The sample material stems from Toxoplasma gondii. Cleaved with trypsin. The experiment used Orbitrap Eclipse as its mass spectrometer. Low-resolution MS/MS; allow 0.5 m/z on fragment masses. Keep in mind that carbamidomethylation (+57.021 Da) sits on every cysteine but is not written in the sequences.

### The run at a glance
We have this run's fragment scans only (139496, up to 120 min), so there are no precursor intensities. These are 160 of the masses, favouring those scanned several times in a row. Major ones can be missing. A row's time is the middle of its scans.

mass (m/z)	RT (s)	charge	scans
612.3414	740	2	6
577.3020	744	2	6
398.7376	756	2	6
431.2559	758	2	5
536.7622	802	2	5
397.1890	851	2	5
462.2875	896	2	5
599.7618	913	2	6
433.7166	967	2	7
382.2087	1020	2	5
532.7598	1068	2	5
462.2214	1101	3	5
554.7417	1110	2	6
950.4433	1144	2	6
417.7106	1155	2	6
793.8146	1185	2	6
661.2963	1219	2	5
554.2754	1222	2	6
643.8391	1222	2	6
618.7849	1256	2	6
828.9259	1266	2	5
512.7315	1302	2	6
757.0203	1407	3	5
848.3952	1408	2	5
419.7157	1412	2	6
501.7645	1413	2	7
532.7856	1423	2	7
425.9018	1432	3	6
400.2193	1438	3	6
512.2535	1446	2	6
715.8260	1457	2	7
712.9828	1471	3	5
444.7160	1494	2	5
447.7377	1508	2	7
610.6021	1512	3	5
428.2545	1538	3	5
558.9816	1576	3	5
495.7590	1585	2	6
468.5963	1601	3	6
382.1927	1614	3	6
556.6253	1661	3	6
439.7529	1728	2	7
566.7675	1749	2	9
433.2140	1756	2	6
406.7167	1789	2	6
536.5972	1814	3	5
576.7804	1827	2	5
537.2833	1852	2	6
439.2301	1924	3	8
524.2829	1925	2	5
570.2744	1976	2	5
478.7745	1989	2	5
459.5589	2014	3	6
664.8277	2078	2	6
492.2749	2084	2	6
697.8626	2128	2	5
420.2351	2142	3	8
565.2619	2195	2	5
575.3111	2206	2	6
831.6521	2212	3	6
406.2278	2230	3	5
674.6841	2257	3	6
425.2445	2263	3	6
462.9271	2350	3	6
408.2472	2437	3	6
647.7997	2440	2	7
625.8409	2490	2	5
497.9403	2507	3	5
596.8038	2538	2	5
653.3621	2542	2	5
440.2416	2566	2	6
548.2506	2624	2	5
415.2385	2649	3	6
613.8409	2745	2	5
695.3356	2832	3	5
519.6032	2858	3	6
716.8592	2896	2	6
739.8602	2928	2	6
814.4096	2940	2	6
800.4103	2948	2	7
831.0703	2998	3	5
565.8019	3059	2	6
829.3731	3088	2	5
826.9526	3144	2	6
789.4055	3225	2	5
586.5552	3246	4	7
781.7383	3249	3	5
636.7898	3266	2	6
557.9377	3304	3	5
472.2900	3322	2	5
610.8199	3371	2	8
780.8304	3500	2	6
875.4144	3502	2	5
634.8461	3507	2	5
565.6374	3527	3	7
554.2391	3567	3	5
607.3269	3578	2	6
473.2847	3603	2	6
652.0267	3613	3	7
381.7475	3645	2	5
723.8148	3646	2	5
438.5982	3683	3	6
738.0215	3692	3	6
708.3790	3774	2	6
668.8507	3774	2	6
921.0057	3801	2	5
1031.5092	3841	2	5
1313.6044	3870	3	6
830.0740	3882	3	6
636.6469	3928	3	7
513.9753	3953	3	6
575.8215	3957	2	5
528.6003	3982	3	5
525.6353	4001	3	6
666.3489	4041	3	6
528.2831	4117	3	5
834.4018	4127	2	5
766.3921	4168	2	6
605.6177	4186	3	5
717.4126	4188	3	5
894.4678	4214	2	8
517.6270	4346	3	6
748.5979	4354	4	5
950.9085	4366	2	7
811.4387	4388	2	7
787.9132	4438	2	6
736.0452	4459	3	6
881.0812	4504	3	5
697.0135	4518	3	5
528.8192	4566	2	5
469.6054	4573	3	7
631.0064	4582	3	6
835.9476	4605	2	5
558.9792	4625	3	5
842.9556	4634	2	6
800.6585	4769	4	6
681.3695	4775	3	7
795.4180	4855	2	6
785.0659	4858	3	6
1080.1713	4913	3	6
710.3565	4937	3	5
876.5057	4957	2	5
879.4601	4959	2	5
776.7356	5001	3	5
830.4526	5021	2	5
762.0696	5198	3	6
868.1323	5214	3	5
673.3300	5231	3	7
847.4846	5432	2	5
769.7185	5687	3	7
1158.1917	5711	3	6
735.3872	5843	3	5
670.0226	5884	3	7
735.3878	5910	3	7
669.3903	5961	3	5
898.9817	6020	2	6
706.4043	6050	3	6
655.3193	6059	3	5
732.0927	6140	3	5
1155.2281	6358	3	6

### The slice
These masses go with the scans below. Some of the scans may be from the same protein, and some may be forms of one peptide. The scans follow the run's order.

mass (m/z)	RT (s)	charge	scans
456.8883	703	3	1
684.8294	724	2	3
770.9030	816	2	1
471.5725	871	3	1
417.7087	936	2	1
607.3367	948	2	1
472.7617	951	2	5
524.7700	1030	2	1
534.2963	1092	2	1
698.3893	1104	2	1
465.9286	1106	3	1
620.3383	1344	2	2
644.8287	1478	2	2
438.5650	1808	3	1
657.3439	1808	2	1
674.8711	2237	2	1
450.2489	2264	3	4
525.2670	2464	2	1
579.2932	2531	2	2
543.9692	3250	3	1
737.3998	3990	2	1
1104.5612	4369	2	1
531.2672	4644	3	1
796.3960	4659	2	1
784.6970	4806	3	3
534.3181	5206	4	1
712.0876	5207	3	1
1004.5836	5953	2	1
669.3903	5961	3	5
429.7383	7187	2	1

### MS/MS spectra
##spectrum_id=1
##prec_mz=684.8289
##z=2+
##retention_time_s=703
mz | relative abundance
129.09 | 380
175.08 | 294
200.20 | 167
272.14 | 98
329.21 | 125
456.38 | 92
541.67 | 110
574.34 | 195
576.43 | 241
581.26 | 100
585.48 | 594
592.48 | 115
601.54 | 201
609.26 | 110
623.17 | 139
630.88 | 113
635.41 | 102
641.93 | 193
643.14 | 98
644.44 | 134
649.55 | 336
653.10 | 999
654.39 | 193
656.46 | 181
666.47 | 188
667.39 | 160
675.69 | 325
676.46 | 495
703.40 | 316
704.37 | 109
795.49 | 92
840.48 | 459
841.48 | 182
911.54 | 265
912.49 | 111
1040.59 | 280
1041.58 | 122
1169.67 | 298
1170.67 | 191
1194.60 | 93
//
Explained peaks:
175.08,y1 +R
574.34,y5
703.40,y6 +E
840.48,y7 +H
911.54,y8 +A
456.38,y8++
1040.59,y9 +E
1169.67,y10 +E
585.48,y10++
649.55,y11++ +K
200.20,b2 +AK
666.47,b6
795.49,b7 +E
1194.60,b11
272.14,y2-H2O
576.43,y10-H2O++
329.21,b3 or y3-H2O
675.69,precursor-H2O++
704.37,y6 M+1
841.48,y7 M+1
912.49,y8 M+1
1041.58,y9 M+1
1170.67,y10 M+1
Plausible peptides:
1. AKEEAHENLGDR [very high]

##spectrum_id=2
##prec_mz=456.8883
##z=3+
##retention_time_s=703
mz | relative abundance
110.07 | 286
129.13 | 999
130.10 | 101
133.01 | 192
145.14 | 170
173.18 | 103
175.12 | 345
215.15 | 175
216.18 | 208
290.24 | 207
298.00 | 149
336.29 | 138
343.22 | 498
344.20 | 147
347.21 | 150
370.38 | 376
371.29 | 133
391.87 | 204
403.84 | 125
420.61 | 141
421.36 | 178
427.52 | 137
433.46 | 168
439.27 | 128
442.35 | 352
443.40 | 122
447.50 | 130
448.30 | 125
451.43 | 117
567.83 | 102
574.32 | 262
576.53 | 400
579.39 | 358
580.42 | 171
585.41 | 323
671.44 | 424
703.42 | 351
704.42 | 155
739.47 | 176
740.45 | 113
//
The same neutral mass as scan 1, in a different charge state and at about the same time. Recurring here: scan 1's y1, y5, y6 and y10++.
Explained peaks:
175.12,y1 +R
290.24,y2 +D
347.21,y3 +G
574.32,y5 +NL
703.42,y6 +E
420.61,y7++ +H
585.41,y10++ +EEA
433.46,y11+++ +K
110.07,imm H
704.42,y6 M+1
Plausible peptides:
1. AKEEAHENLGDR [very high]

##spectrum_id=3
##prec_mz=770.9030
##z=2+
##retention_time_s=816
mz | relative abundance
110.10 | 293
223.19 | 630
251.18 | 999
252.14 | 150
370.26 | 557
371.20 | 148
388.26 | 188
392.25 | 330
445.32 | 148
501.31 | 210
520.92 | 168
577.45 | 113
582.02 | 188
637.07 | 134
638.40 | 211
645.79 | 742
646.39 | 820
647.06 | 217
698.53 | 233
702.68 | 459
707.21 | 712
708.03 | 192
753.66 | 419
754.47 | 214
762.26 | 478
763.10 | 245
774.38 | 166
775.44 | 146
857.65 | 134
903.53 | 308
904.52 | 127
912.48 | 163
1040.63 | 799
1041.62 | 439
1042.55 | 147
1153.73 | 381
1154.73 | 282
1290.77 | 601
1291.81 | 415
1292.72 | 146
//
Explained peaks:
445.32,y4
774.38,y7 +EAE
903.53,y8 +E
1040.63,y9 +H
520.92,y9++
1153.73,y10 +L
577.45,y10++
1290.77,y11 +H
645.79,y11++
702.68,y12++ +L
251.18,b2 +HL
388.26,b3 +H
501.31,b4 +L
638.40,b5 +H
637.07,y11-H2O++
370.26,b3-H2O
223.19,a2
762.26,precursor-H2O++
371.20,b3-H2O M+1
904.52,y8 M+1
1041.62,y9 M+1
1154.73,y10 M+1
1291.81,y11 M+1
Plausible peptides:
1. HLHLHEEAEAARK [very high]

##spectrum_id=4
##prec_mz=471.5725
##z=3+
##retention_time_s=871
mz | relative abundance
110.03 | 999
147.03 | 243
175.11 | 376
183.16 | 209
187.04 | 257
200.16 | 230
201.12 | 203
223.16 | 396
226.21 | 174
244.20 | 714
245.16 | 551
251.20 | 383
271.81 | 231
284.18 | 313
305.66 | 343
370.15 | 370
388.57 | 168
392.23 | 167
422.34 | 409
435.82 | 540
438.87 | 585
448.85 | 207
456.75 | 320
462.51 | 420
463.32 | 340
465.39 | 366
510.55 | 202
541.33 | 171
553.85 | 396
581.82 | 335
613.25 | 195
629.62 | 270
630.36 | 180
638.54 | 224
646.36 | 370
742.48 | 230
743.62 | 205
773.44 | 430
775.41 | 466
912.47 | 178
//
Against scan 3, this peptide measures about 128.10 Da lighter. Recurring here: scan 3's b2. Shifted by that mass, divided by the ion's charge: scan 3's y7 to 646.36 (y6 here), y8 to 775.41 (y7 here), y9 to 912.47 (y8 here), y9++ to 456.75 (y8++ here), y11++ to 581.82 (y10++ here).
Explained peaks:
175.11,y1 +R
646.36,y6
775.41,y7 +E
912.47,y8 +H
456.75,y8++
581.82,y10++ +HL
251.20,b2 +HL
448.85,b7++
223.16,a2
388.57,y7++ or y10+++
638.54,y11++ or b5
110.03,imm H
Plausible peptides:
1. HLHLHEEAEAAR [very high]

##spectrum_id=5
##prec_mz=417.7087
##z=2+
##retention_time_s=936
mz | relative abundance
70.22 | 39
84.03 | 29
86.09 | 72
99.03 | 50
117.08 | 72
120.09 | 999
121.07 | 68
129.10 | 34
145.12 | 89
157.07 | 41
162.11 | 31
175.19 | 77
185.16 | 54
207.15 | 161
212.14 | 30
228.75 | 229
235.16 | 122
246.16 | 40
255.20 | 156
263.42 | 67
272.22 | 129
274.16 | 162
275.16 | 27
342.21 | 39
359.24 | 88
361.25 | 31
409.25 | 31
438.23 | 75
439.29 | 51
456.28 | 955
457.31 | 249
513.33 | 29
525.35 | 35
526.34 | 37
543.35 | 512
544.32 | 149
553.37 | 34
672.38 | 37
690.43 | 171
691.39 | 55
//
Explained peaks:
175.19,y1 +R
272.22,y2 +P
359.24,y3 +S
456.28,y4 +P
228.75,y4++
543.35,y5 +S
690.43,y6 +F
145.12,b2 +GS
157.07,y1-H2O
255.20,y2-NH3
342.21,y3-NH3
438.23,y4-H2O
525.35,y5-H2O
526.34,y5-NH3
672.38,y6-H2O
274.16,b3-H2O
361.25,b4-H2O
117.08,a2
70.22,imm P
120.09,imm F
457.31,y4 M+1
544.32,y5 M+1
691.39,y6 M+1
Plausible peptides:
1. GSFSPSPR [very high]

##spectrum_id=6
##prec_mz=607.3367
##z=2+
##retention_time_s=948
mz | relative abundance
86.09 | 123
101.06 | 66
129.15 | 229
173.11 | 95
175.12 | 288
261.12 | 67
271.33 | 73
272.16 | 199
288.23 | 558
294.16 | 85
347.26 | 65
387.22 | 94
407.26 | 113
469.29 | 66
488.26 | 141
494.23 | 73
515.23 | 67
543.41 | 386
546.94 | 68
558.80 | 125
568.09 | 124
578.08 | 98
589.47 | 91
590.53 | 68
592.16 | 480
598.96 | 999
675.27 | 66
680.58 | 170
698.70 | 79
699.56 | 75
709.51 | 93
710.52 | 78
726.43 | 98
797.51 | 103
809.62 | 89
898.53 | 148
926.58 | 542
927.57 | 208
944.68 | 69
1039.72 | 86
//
Explained peaks:
175.12,y1 +R
288.23,y2 +I
488.26,y4 +AE
944.68,y8
469.29,b4
726.43,b6 +QE
797.51,b7 +A
926.58,b8 +E
1039.72,b9 +I
271.33,y2-NH3
129.15,a1
898.53,a8
86.09,imm L/I
927.57,b8 M+1
Plausible peptides:
1. RLAQQEAEIR [very high]

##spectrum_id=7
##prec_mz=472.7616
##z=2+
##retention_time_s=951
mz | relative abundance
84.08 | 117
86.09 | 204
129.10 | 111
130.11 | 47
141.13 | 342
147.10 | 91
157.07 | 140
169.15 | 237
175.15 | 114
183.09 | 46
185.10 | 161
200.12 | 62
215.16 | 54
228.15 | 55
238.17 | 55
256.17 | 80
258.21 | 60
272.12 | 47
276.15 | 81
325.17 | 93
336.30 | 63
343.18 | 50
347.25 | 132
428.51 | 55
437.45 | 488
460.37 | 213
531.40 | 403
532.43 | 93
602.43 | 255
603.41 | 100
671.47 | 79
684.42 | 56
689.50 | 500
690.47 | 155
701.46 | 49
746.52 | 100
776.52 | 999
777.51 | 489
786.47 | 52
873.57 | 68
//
Explained peaks:
175.15,y1 +R
276.15,y2 +T
347.25,y3 +A
460.37,y4 +L
531.40,y5 +A
602.43,y6 +A
689.50,y7 +S
776.52,y8 +S
873.57,y9 +P
437.45,y9++
169.15,b2 +AP
256.17,b3 +S
343.18,b4 +S
157.07,y1-H2O
258.21,y2-H2O
671.47,y7-H2O
336.30,y7-H2O++
238.17,b3-H2O
325.17,b4-H2O
141.13,a2
228.15,a3
86.09,imm L/I
532.43,y5 M+1
603.41,y6 M+1
690.47,y7 M+1
777.51,y8 M+1
Plausible peptides:
1. APSSAALATR [very high]

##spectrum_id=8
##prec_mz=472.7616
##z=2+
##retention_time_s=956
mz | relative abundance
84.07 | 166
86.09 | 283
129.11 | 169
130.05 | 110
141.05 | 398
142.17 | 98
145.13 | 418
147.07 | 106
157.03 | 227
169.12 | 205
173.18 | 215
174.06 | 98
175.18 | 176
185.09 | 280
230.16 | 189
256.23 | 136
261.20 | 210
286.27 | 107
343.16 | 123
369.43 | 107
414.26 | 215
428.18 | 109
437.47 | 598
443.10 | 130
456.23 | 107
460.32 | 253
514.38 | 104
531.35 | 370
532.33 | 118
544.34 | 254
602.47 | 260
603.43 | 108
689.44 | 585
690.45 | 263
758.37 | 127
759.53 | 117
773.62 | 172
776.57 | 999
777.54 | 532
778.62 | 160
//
The same precursor as scan 7 and at about the same time. The peaks in common include scan 7's b4, y1, y4, y5, y6, y7, y8 and y9++.
Explained peaks:
175.18,y1 +R
460.32,y4 +LAT
531.35,y5 +A
602.47,y6 +A
689.44,y7 +S
776.57,y8 +S
437.47,y9++ +P
169.12,b2 +AP
256.23,b3 +S
343.16,b4 +S
414.26,b5 +A
514.38,y5-NH3
141.05,a2
86.09,imm L/I
532.33,y5 M+1
603.43,y6 M+1
690.45,y7 M+1
777.54,y8 M+1
Plausible peptides:
1. APSSAALATR [very high]

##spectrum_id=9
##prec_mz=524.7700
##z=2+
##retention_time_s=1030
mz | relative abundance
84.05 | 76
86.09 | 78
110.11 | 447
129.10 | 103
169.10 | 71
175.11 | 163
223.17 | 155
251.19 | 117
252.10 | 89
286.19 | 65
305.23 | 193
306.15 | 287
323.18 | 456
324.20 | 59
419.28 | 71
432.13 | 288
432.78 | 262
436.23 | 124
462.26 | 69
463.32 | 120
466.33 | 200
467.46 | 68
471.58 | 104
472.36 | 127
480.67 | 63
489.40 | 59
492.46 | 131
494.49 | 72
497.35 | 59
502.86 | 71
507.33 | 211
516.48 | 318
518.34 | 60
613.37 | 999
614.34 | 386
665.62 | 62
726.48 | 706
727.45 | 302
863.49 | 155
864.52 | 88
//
Explained peaks:
175.11,y1 +R
466.33,y3 +YQ
613.37,y4 +F
726.48,y5 +I
863.49,y6 +H
432.13,y6++
489.40,y7++ +N
323.18,b3 +ANH
436.23,b4 +I
286.19,y2-NH3
169.10,b2-NH3
305.23,b3-H2O
306.15,b3-NH3
419.28,b4-NH3
86.09,imm L/I
110.11,imm H
467.46,y3 M+1
614.34,y4 M+1
727.45,y5 M+1
864.52,y6 M+1
Plausible peptides:
1. ANHIFYQR [very high]

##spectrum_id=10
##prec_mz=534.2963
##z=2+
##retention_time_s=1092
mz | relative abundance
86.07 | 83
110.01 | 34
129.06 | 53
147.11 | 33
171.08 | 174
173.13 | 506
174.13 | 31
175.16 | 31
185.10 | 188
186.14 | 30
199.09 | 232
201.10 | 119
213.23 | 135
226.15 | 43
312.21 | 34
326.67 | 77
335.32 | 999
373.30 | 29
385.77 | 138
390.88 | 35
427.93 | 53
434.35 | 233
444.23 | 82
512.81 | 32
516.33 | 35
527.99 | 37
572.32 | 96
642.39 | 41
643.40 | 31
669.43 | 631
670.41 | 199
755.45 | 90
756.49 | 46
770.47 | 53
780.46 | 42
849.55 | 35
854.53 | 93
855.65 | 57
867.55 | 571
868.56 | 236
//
Explained peaks:
175.16,y1 +R
373.30,y3 +TP
444.23,y4 +A
572.32,y5 +Q
669.43,y6 +P
335.32,y6++
770.47,y7 +T
385.77,y7++
867.55,y8 +P
434.35,y8++
201.10,b2 +TV
849.55,y8-H2O
173.13,a2
670.41,y6 M+1
868.56,y8 M+1
Plausible peptides:
1. TVPTPQATPR [very high]

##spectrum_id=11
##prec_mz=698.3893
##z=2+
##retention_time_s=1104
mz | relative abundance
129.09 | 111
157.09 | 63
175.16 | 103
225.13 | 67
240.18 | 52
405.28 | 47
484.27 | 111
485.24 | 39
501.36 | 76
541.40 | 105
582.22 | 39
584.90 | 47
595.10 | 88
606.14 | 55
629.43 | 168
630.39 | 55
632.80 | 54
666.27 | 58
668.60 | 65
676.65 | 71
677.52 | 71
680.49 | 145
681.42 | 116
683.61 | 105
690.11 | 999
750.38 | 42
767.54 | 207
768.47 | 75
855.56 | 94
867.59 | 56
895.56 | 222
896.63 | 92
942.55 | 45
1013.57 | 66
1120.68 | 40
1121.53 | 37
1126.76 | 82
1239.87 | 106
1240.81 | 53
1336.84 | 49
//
Explained peaks:
175.16,y1 +R
501.36,y4 +PQT
629.43,y5 +Q
855.56,y7 +PE
942.55,y8 +S
1013.57,y9 +A
1126.76,y10 +L
1239.87,y11 +I
541.40,b5
767.54,b7 +PE
895.56,b8 +Q
1120.68,b10 +PQ
484.27,y4-NH3
750.38,b7-NH3
129.09,a1
867.59,a8
485.24,y4-NH3 M+1
630.39,y5 M+1
768.47,b7 M+1
896.63,b8 M+1
1240.81,y11 M+1
Plausible peptides:
1. RILASPEQPQTR [very high]

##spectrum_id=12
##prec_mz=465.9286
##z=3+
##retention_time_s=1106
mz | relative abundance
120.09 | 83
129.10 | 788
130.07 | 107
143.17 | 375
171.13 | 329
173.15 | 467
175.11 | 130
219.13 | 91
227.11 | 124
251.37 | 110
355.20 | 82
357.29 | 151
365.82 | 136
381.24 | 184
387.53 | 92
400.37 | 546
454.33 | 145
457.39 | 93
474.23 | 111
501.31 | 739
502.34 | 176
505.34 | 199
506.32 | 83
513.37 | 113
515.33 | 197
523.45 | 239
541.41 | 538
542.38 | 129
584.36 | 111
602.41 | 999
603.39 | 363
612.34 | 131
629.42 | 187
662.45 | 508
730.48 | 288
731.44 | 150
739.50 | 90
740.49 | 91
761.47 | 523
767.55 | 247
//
Same neutral mass as scan 11, at another charge and at about the same time. The peaks in common include that scan's b5, b7, y1, y4 and y5.
Explained peaks:
175.11,y1 +R
501.31,y4 +PQT
251.37,y4++
629.42,y5 +Q
454.33,b4
541.41,b5 +S
767.55,b7 +PE
612.34,y5-NH3
523.45,b5-H2O
602.41,b11-H2O++
129.10,a1
513.37,a5
502.34,y4 M+1
542.38,b5 M+1
Plausible peptides:
1. RILASPEQPQTR [high]

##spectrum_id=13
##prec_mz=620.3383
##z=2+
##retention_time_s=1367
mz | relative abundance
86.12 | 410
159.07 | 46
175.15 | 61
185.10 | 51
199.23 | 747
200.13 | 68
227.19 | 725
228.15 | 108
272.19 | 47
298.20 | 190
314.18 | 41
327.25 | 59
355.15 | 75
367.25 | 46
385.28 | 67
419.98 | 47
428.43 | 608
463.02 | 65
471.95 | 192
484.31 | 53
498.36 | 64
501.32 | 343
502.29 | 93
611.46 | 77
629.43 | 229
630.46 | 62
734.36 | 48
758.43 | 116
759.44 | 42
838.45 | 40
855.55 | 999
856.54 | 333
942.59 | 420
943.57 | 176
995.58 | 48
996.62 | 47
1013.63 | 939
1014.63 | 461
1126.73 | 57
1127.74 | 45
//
Against scan 12, this peptide measures about 156.10 Da lighter. The peaks in common include that scan's y1, y4 and y5. Moved by the same mass: scan 12's b4 to 298.20 (b3 here), b5 to 385.28 (b4 here).
Explained peaks:
175.15,y1 +R
501.32,y4 +PQT
629.43,y5 +Q
758.43,y6 +E
855.55,y7 +P
428.43,y7++
942.59,y8 +S
471.95,y8++
1013.63,y9 +A
1126.73,y10 +L
227.19,b2 +IL
298.20,b3 +A
385.28,b4 +S
484.31,y4-NH3
838.45,y7-NH3
995.58,y9-H2O
498.36,y9-H2O++
367.25,b4-H2O
199.23,a2
502.29,y4 M+1
630.46,y5 M+1
759.44,y6 M+1
856.54,y7 M+1
943.57,y8 M+1
1014.63,y9 M+1
1127.74,y10 M+1
Plausible peptides:
1. ILASPEQPQTR [very high]

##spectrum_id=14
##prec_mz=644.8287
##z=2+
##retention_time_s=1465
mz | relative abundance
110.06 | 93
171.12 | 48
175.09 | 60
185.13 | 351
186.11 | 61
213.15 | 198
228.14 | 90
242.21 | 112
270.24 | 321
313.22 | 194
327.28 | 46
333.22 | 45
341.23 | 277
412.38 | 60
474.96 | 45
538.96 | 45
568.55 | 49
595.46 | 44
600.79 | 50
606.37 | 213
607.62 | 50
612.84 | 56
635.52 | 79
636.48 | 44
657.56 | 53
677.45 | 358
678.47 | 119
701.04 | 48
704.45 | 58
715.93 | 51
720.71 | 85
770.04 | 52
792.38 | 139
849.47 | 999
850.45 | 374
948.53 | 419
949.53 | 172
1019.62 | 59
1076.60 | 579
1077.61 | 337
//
Explained peaks:
175.09,y1 +R
333.22,y3 +SA
606.37,y6 +GSE
677.45,y7 +A
792.38,y8 +D
849.47,y9 +G
948.53,y10 +V
474.96,y10++
1019.62,y11 +A
1076.60,y12 +G
538.96,y12++
213.15,b2 +VL
270.24,b3 +G
341.23,b4 +A
228.14,y2-H2O
185.13,a2
242.21,a3
313.22,a4
412.38,a5
678.47,y7 M+1
850.45,y9 M+1
949.53,y10 M+1
1077.61,y12 M+1
Plausible peptides:
1. VLGAVGDAGSESAR [very high]

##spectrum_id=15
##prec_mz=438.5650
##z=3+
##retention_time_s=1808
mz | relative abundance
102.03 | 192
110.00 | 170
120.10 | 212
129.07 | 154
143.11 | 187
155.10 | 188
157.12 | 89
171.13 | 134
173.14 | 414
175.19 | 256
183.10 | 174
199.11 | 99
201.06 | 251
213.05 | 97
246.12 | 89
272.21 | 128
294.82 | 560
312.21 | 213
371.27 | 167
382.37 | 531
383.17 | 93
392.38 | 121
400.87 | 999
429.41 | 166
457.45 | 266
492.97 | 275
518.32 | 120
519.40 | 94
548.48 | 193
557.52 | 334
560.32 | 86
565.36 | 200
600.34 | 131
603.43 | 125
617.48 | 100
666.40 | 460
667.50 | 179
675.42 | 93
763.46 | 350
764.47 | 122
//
Explained peaks:
175.19,y1 +R
294.82,y5++
400.87,y7++ +PD
457.45,y8++ +L
492.97,y9++ +A
557.52,y10++ +E
201.06,b2 +EA
157.12,y1-H2O
183.10,b2-H2O
102.03,a1
173.14,a2
Plausible peptides:
1. EAEALPDLGSRR [high]

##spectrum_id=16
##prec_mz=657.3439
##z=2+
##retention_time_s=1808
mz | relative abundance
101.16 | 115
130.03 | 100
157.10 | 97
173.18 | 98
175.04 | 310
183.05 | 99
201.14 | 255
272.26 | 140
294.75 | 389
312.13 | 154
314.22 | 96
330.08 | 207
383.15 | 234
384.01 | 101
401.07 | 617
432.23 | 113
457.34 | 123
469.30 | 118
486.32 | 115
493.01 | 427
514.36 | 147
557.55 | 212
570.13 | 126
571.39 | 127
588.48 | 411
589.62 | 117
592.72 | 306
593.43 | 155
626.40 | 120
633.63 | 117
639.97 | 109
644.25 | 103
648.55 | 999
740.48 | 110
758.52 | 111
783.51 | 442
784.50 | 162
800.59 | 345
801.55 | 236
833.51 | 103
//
Same neutral mass as scan 15, at another charge and at about the same time. Shared peaks include that scan's b2, y1, y9++ and y10++.
Explained peaks:
175.04,y1 +R
588.48,y5
800.59,y7 +PD
493.01,y9++ +AL
557.55,y10++ +E
592.72,y11++ +A
201.14,b2 +EA
330.08,b3 +E
514.36,b5 +AL
157.10,y1-H2O
314.22,y2-NH3
571.39,y5-NH3
183.05,b2-H2O
312.13,b3-H2O
383.15,b4-H2O
173.18,a2
486.32,a5
401.07,b4 or y7++
457.34,y4-H2O or y8++
648.55,precursor-H2O++
589.62,y5 M+1
Plausible peptides:
1. EAEALPDLGSRR [very high]

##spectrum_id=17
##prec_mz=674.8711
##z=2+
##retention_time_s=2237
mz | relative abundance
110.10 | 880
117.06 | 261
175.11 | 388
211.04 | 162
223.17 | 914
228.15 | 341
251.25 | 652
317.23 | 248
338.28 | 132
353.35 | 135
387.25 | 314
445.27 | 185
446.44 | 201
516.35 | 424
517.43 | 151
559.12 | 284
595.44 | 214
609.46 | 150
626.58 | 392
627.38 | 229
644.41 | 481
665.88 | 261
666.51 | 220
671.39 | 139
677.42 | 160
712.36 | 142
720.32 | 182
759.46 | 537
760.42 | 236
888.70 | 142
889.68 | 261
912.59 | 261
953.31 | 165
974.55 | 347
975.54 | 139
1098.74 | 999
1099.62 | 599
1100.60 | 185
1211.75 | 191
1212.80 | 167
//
Explained peaks:
175.11,y1 +R
387.25,y3 +PD
671.39,y6 +NAV
912.59,y8 +LQ
1098.74,y10 +SV
1211.75,y11 +L
251.25,b2 +HL
338.28,b3 +S
223.17,a2
665.88,precursor-H2O++
1099.62,y10 M+1
1212.80,y11 M+1
Plausible peptides:
1. HLSVLQNAVPDR [very high]

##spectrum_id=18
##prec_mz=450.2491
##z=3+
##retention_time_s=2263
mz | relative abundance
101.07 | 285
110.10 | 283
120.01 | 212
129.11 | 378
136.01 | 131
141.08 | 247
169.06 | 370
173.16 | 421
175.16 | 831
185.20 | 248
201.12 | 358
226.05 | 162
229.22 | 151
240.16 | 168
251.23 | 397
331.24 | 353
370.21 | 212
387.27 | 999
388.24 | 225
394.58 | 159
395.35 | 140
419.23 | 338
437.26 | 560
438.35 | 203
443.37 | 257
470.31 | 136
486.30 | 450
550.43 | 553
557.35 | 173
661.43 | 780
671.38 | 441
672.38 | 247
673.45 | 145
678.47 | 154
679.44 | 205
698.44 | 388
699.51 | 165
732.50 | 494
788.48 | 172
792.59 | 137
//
The same neutral mass as scan 17, in a different charge state and at about the same time. The peaks in common include scan 17's b2, y1, y3 and y6.
Explained peaks:
175.16,y1 +R
387.27,y3 +PD
486.30,y4 +V
557.35,y5 +A
671.38,y6 +N
251.23,b2 +HL
437.26,b4 +SV
678.47,b6 +LQ
792.59,b7 +N
370.21,y3-NH3
419.23,b4-H2O
110.10,imm H
388.24,y3 M+1
438.35,b4 M+1
672.38,y6 M+1
Plausible peptides:
1. HLSVLQNAVPDR [very high]

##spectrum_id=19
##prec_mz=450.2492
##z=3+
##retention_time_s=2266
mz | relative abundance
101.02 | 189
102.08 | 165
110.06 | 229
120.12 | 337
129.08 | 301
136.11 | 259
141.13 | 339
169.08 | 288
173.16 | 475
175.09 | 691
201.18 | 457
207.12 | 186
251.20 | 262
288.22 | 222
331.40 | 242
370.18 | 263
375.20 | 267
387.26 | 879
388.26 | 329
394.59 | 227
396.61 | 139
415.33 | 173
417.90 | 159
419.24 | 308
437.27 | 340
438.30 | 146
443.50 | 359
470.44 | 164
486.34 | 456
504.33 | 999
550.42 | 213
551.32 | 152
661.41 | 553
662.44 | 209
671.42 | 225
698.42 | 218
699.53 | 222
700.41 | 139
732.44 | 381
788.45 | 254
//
Same precursor as scan 18 and at about the same time. The peaks in common include scan 18's b2, b4, y1, y3, y4 and y6.
Explained peaks:
175.09,y1 +R
387.26,y3 +PD
486.34,y4 +V
671.42,y6 +NA
251.20,b2 +HL
437.27,b4 +SV
550.42,b5 +L
370.18,y3-NH3
110.06,imm H
388.26,y3 M+1
Plausible peptides:
1. HLSVLQNAVPDR [very high]

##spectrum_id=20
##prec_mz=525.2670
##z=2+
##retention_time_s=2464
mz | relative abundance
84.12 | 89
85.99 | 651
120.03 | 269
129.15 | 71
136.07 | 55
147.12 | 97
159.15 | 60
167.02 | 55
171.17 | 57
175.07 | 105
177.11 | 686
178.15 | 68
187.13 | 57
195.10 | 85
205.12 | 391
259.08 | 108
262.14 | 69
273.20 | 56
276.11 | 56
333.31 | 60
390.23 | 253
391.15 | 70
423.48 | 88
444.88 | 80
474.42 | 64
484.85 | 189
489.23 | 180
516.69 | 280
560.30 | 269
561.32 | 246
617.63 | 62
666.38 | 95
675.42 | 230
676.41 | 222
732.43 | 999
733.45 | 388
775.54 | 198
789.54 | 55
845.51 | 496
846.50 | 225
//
Explained peaks:
147.12,y1 +K
276.11,y2 +E
333.31,y3 +G
390.23,y4 +G
489.23,y5 +V
560.30,y6 +A
675.42,y7 +D
732.43,y8 +G
845.51,y9 +L
423.48,y9++
205.12,b2 +GF
561.32,b6
129.15,y1-H2O
259.08,y2-NH3
187.13,b2-H2O
177.11,a2
85.99,imm L/I
120.03,imm F
391.15,y4 M+1
733.45,y8 M+1
846.50,y9 M+1
Plausible peptides:
1. GFLGDAVGGEK [very high]

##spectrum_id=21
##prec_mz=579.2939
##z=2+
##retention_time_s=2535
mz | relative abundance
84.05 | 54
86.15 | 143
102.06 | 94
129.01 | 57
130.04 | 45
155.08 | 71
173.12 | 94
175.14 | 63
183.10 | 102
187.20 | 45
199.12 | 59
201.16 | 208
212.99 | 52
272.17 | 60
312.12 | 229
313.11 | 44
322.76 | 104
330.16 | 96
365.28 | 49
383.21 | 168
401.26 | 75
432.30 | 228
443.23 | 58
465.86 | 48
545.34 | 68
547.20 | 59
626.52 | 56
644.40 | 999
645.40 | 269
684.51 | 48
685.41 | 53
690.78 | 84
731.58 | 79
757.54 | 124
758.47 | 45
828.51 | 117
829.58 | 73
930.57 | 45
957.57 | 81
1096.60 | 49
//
Relative to scan 15, this peptide measures about 156.10 Da lighter. Recurring here: scan 15's b2 and y1. Moved by the same mass, divided by the ion's charge: scan 15's y7++ to 322.76 (y6++ here).
Explained peaks:
175.14,y1 +R
432.30,y4 +LGS
547.20,y5 +D
644.40,y6 +P
322.76,y6++
757.54,y7 +L
828.51,y8 +A
957.57,y9 +E
201.16,b2 +EA
330.16,b3 +E
401.26,b4 +A
626.52,y6-H2O
183.10,b2-H2O
312.12,b3-H2O
383.21,b4-H2O
102.06,a1
173.12,a2
86.15,imm L/I
645.40,y6 M+1
758.47,y7 M+1
829.58,y8 M+1
Plausible peptides:
1. EAEALPDLGSR [very high]

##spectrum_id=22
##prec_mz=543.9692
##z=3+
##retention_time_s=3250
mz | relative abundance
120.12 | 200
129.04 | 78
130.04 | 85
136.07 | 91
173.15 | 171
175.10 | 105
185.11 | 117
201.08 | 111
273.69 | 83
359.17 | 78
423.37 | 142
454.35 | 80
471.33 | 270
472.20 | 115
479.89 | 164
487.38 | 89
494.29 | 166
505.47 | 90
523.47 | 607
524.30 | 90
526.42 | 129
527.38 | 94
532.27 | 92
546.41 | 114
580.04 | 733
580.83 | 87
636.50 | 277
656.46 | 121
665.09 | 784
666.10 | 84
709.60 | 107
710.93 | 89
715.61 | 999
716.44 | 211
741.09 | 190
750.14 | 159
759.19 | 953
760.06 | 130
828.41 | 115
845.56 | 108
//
Explained peaks:
175.10,y1 +R
546.41,y4 +QSR
273.69,y4++
845.56,y7 +PSD
423.37,y7++
479.89,y8++ +L
523.47,y9++ +S
580.04,y10++ +L
636.50,y11++ +L
665.09,y12++ +G
715.61,y13++ +T
759.19,y14++ +S
201.08,b2 +LS
359.17,b4 +TG
454.35,b5-H2O
173.15,a2
Plausible peptides:
1. LSTGLLSLPSDQSRR [very high]

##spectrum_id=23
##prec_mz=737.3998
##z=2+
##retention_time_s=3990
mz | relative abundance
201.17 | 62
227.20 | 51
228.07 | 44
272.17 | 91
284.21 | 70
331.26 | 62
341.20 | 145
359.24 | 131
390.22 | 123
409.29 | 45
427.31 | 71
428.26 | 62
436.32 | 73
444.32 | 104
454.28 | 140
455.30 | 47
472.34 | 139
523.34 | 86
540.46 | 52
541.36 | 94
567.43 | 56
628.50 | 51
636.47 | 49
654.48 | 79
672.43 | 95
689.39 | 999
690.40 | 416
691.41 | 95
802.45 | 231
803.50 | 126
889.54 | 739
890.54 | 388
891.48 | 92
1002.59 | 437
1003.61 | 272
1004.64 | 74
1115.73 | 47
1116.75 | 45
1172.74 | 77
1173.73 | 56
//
Relative to scan 22, the neutral mass is about 156.10 Da lighter. The peaks in common include scan 22's b2 and b4. Moved by the same mass: that scan's y4 to 390.22 (y3 here), y7 to 689.39 (y6 here).
Explained peaks:
390.22,y3 +QSR
689.39,y6 +PSD
802.45,y7 +L
889.54,y8 +S
1002.59,y9 +L
1115.73,y10 +L
1172.74,y11 +G
201.17,b2 +LS
359.24,b4 +TG
472.34,b5 +L
672.43,b7 +LS
436.32,y8-H2O++
628.50,y12-H2O++
284.21,b3-H2O
341.20,b4-H2O
454.28,b5-H2O
567.43,b6-H2O
654.48,b7-H2O
331.26,a4
444.32,a5
690.40,y6 M+1
803.50,y7 M+1
890.54,y8 M+1
1003.61,y9 M+1
1173.73,y11 M+1
Plausible peptides:
1. LSTGLLSLPSDQSR [very high]

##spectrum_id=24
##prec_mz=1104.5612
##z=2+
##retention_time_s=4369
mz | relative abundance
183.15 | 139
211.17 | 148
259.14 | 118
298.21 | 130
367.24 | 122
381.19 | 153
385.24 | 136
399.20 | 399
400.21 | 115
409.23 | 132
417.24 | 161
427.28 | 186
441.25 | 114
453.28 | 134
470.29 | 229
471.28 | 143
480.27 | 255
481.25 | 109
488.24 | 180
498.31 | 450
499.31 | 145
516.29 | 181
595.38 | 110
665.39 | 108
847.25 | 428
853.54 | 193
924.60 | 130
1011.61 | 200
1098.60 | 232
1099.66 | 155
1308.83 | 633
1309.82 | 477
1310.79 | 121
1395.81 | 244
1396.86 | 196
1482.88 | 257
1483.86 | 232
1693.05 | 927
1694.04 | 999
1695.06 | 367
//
Explained peaks:
665.39,y7
853.54,y9 +ST
924.60,y10 +A
1011.61,y11 +S
1098.60,y12 +S
1308.83,y14 +PL
1395.81,y15 +S
1482.88,y16 +S
1693.05,y18 +PL
847.25,y18++
417.24,b6
516.29,b7 +V
399.20,b6-H2O
498.31,b7-H2O
595.38,b8-H2O
488.24,a7
400.21,b6-H2O M+1
499.31,b7-H2O M+1
1099.66,y12 M+1
1309.82,y14 M+1
1396.86,y15 M+1
1483.86,y16 M+1
1694.04,y18 M+1
Plausible peptides:
1. ASGGGSVPLSSPLSSASTSFAAAAK [high]

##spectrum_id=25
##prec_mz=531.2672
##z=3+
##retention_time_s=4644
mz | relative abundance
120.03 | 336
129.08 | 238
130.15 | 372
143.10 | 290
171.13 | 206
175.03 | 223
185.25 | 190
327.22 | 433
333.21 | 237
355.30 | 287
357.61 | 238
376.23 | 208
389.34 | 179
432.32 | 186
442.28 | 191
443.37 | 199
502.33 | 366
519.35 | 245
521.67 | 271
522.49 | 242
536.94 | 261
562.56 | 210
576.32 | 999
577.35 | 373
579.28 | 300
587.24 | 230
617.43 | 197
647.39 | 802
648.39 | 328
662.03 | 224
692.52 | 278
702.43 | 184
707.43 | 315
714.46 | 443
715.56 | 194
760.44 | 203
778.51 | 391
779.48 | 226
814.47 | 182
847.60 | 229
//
Explained peaks:
175.03,y1 +R
333.21,y3 +GT
519.35,y4 +W
576.32,y5 +G
647.39,y6 +A
760.44,y7 +L
847.60,y8 +S
536.94,y11++ +PGA
617.43,b6
355.30,b4-H2O
814.47,b9-H2O
502.33,b5-H2O or y4-NH3
120.03,imm F
577.35,y5 M+1
648.39,y6 M+1
Plausible peptides:
1. ESGVFPGASLAGWGTR [very high]

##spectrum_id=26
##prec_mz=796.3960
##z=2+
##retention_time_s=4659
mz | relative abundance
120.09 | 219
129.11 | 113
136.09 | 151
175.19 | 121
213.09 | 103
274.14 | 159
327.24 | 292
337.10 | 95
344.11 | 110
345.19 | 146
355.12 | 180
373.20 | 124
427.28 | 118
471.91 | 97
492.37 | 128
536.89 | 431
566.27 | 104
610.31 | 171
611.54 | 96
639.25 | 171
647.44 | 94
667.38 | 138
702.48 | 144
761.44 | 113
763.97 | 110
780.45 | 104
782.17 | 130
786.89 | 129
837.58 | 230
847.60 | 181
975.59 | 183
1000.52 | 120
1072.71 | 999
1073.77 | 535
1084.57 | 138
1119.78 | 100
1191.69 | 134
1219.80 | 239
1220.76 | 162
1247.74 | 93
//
The same neutral mass as scan 25, at another charge and at about the same time. Shared peaks include that scan's y1, y6, y8 and y11++.
Explained peaks:
175.19,y1 +R
647.44,y6
847.60,y8 +SL
975.59,y10 +GA
1072.71,y11 +P
536.89,y11++
1219.80,y12 +F
274.14,b3 +ESG
373.20,b4 +V
355.12,b4-H2O
345.19,a4
492.37,a5
120.09,imm F
1073.77,y11 M+1
1220.76,y12 M+1
Plausible peptides:
1. ESGVFPGASLAGWGTR [very high]

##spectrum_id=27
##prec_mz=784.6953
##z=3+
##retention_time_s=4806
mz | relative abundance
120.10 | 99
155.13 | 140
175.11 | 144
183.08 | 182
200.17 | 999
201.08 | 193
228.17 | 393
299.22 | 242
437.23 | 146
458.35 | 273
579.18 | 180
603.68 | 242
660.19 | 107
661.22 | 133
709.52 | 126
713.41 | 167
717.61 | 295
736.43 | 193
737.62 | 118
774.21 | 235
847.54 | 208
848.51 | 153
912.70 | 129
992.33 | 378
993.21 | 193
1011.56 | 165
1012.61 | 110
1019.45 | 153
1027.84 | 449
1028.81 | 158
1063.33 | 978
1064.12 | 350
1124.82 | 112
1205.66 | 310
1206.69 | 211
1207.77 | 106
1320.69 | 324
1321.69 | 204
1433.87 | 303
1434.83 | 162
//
Explained peaks:
175.11,y1 +R
458.35,y4 +ALV
736.43,y6 +YD
1011.56,y8 +CD
1205.66,y10 +GH
603.68,y10++
1320.69,y11 +D
661.22,y11++
1433.87,y12 +I
717.61,y12++
774.21,y13++ +I
847.54,y14++ +F
992.33,y16++ +CE
1027.84,y17++ +A
1063.33,y18++ +A
228.17,b2 +NI
299.22,b3 +A
200.17,a2
120.10,imm F
737.62,y6 M+1
1012.61,y8 M+1
1206.69,y10 M+1
1321.69,y11 M+1
1434.83,y12 M+1
Plausible peptides:
1. NIAACEFIIDGHCDYDALVR [very high]

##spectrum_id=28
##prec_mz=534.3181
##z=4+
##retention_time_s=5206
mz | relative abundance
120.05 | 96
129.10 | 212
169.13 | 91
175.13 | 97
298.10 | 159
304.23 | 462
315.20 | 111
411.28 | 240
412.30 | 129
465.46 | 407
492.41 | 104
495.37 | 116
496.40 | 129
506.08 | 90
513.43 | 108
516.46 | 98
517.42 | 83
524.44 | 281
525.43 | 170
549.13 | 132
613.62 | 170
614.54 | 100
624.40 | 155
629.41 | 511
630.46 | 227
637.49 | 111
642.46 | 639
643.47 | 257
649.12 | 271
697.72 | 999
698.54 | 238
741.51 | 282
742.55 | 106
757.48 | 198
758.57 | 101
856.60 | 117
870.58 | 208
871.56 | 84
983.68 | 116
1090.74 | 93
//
Explained peaks:
175.13,y1 +R
304.23,y2 +E
629.41,y5 +PLD
315.20,y5++
757.48,y6 +K
870.58,y7 +L
983.68,y8 +L
549.13,y9++ +L
613.62,y10++ +E
649.12,y11++ +A
697.72,y12++ +P
465.46,y12+++
513.43,b5
642.46,b6 +E
741.51,b7 +V
169.13,b2-NH3
495.37,b5-H2O
496.40,b5-NH3
492.41,y8++ or y13-H2O+++
630.46,y5 M+1
643.47,b6 M+1
742.55,b7 M+1
758.57,y6 M+1
871.56,y7 M+1
Plausible peptides:
1. KGLLTEVPAELLLKPLDER [very high]

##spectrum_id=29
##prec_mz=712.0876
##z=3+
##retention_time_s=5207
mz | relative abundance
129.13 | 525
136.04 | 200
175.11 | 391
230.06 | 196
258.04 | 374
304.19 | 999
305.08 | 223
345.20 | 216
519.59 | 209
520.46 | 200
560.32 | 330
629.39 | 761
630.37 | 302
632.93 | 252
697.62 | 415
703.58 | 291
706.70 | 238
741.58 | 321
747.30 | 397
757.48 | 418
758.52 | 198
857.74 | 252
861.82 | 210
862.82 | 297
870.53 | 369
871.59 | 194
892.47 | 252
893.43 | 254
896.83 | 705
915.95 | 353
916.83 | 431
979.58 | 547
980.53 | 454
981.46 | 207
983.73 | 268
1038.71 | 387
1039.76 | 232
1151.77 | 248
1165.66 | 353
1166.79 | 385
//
The same neutral mass as scan 28, in a different charge state and at about the same time. The peaks in common include scan 28's b7, y1, y2, y5, y6, y7, y8 and y12++.
Explained peaks:
175.11,y1 +R
304.19,y2 +E
629.39,y5 +PLD
757.48,y6 +K
870.53,y7 +L
983.73,y8 +L
697.62,y12++
747.30,y13++ +V
861.82,y15++ +TE
741.58,b7
1038.71,b10 +PAE
1151.77,b11 +L
632.93,b12++ +L
915.95,b17++
630.37,y5 M+1
758.52,y6 M+1
871.59,y7 M+1
1039.76,b10 M+1
Plausible peptides:
1. KGLLTEVPAELLLKPLDER [very high]

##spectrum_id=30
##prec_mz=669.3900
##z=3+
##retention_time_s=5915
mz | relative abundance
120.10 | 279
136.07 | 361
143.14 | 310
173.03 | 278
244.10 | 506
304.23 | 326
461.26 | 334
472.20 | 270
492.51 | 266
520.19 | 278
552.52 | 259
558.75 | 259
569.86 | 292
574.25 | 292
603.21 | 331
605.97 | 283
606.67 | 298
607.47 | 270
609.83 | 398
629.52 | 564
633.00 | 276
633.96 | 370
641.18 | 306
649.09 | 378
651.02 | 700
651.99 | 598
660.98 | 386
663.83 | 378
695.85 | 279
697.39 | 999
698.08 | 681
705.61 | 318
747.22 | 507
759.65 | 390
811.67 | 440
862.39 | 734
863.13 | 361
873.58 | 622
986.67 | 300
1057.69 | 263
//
Relative to scan 29, this peptide measures about 128.09 Da lighter. Shared peaks include that scan's y2, y5, y12++ and y13++.
Explained peaks:
304.23,y2 +ER
629.52,y5 +PLD
649.09,y11++
697.39,y12++ +P
747.22,y13++ +V
811.67,y14++ +E
862.39,y15++ +T
143.14,a2
492.51,y8++ or y13-H2O+++
Plausible peptides:
1. GLLTEVPAELLLKPLDER [high]

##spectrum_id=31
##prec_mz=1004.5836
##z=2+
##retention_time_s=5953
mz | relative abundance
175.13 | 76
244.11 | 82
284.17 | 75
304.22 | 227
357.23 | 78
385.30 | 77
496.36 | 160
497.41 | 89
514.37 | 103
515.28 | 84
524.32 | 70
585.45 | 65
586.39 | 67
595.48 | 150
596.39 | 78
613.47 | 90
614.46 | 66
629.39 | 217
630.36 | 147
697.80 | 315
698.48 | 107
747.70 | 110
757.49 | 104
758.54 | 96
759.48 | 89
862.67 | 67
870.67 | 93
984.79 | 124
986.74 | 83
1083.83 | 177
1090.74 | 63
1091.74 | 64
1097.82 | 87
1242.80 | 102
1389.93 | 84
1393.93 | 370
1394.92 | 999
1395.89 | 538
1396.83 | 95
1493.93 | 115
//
Explained peaks:
175.13,y1 +R
304.22,y2 +E
629.39,y5 +PLD
757.49,y6 +K
870.67,y7 +L
1393.93,y12
697.80,y12++
284.17,b3 +GLL
385.30,b4 +T
514.37,b5 +E
613.47,b6 +V
496.36,b5-H2O
595.48,b6-H2O
357.23,a4
585.45,a6
Plausible peptides:
1. GLLTEVPAELLLKPLDER picked at isotope +2 [very high]

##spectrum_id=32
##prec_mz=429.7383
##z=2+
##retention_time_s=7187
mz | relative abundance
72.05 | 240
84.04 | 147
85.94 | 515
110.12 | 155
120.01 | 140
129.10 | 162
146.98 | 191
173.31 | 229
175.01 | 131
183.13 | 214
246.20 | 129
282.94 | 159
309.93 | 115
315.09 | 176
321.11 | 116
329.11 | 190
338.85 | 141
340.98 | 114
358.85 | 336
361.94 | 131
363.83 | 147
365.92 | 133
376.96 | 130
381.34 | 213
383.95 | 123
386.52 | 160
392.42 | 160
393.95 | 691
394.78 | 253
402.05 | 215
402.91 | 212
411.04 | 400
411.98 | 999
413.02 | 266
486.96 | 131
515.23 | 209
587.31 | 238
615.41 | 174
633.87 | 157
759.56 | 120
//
Explained peaks:
146.98,y1 +K
315.09,y3 +AP
402.05,y4 +S
587.31,y6 +GK
393.95,y8++ +EA
329.11,b4
615.41,b7 +KSA
129.10,y1-H2O
183.13,b2-H2O
Plausible peptides:
1. AEAGKSAPK [moderate]

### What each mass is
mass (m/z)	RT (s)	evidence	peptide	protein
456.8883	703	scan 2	AKEEAHENLGDR	Uncharacterized protein (A0A7J6K1W3)
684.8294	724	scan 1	AKEEAHENLGDR	Uncharacterized protein (A0A7J6K1W3)
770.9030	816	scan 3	HLHLHEEAEAARK	Uncharacterized protein (A0A7J6K1W3)
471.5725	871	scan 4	HLHLHEEAEAAR	Uncharacterized protein (A0A7J6K1W3)
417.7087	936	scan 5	GSFSPSPR	Uncharacterized protein (A0A7J6K1W3)
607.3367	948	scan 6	RLAQQEAEIR	Uncharacterized protein (A0A7J6K1W3)
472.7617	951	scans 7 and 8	APSSAALATR	Uncharacterized protein (A0A7J6K1W3)
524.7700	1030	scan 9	ANHIFYQR	Uncharacterized protein (A0A7J6K1W3)
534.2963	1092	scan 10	TVPTPQATPR	Uncharacterized protein (A0A7J6K1W3)
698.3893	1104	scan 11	RILASPEQPQTR	Uncharacterized protein (A0A7J6K1W3)
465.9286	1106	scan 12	RILASPEQPQTR	Uncharacterized protein (A0A7J6K1W3)
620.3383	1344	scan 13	ILASPEQPQTR	Uncharacterized protein (A0A7J6K1W3)
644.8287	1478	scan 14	VLGAVGDAGSESAR	Uncharacterized protein (A0A7J6K1W3)
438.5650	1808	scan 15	EAEALPDLGSRR	Uncharacterized protein (A0A7J6K1W3)
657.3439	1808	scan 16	EAEALPDLGSRR	Uncharacterized protein (A0A7J6K1W3)
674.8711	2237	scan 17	HLSVLQNAVPDR	Uncharacterized protein (A0A7J6K1W3)
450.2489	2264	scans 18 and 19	HLSVLQNAVPDR	Uncharacterized protein (A0A7J6K1W3)
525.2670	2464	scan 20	GFLGDAVGGEK	Uncharacterized protein (A0A7J6K1W3)
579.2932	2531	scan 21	EAEALPDLGSR	Uncharacterized protein (A0A7J6K1W3)
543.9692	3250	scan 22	LSTGLLSLPSDQSRR	Uncharacterized protein (A0A7J6K1W3)
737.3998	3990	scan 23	LSTGLLSLPSDQSR	Uncharacterized protein (A0A7J6K1W3)
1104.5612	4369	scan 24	ASGGGSVPLSSPLSSASTSFAAAAK	Uncharacterized protein (A0A7J6K1W3)
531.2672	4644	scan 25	ESGVFPGASLAGWGTR	Uncharacterized protein (A0A7J6K1W3)
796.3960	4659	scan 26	ESGVFPGASLAGWGTR	Uncharacterized protein (A0A7J6K1W3)
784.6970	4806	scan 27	NIAACEFIIDGHCDYDALVR	Uncharacterized protein (A0A7J6K1W3)
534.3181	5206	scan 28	KGLLTEVPAELLLKPLDER	Uncharacterized protein (A0A7J6K1W3)
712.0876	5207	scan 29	KGLLTEVPAELLLKPLDER	Uncharacterized protein (A0A7J6K1W3)
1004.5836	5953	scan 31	GLLTEVPAELLLKPLDER picked at isotope +2	Uncharacterized protein (A0A7J6K1W3)
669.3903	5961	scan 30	GLLTEVPAELLLKPLDER	Uncharacterized protein (A0A7J6K1W3)
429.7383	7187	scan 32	AEAGKSAPK (uncertain)	Uncharacterized protein (A0A7J6K1W3), if the peptide is right

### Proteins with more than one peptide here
- Scans 1, 2, 3, 4, 5, 6, 7, 8, 9, 10, 11, 12, 13, 14, 15, 16, 17, 18, 19, 20, 21, 22, 23, 24, 25, 26, 27, 28, 29, 30 and 31: 22 peptides of Uncharacterized protein (TGRH88_067820, A0A7J6K1W3). These scans cover residues 202-221, 244-262, 289-298, 323-334, 357-364, 396-415, 423-437, 454-463, 466-490, 504-513, 520-531, 536-560, 596-611, 623-634 and 652-664 of its 1082 residues. Scan 32 may belong here too.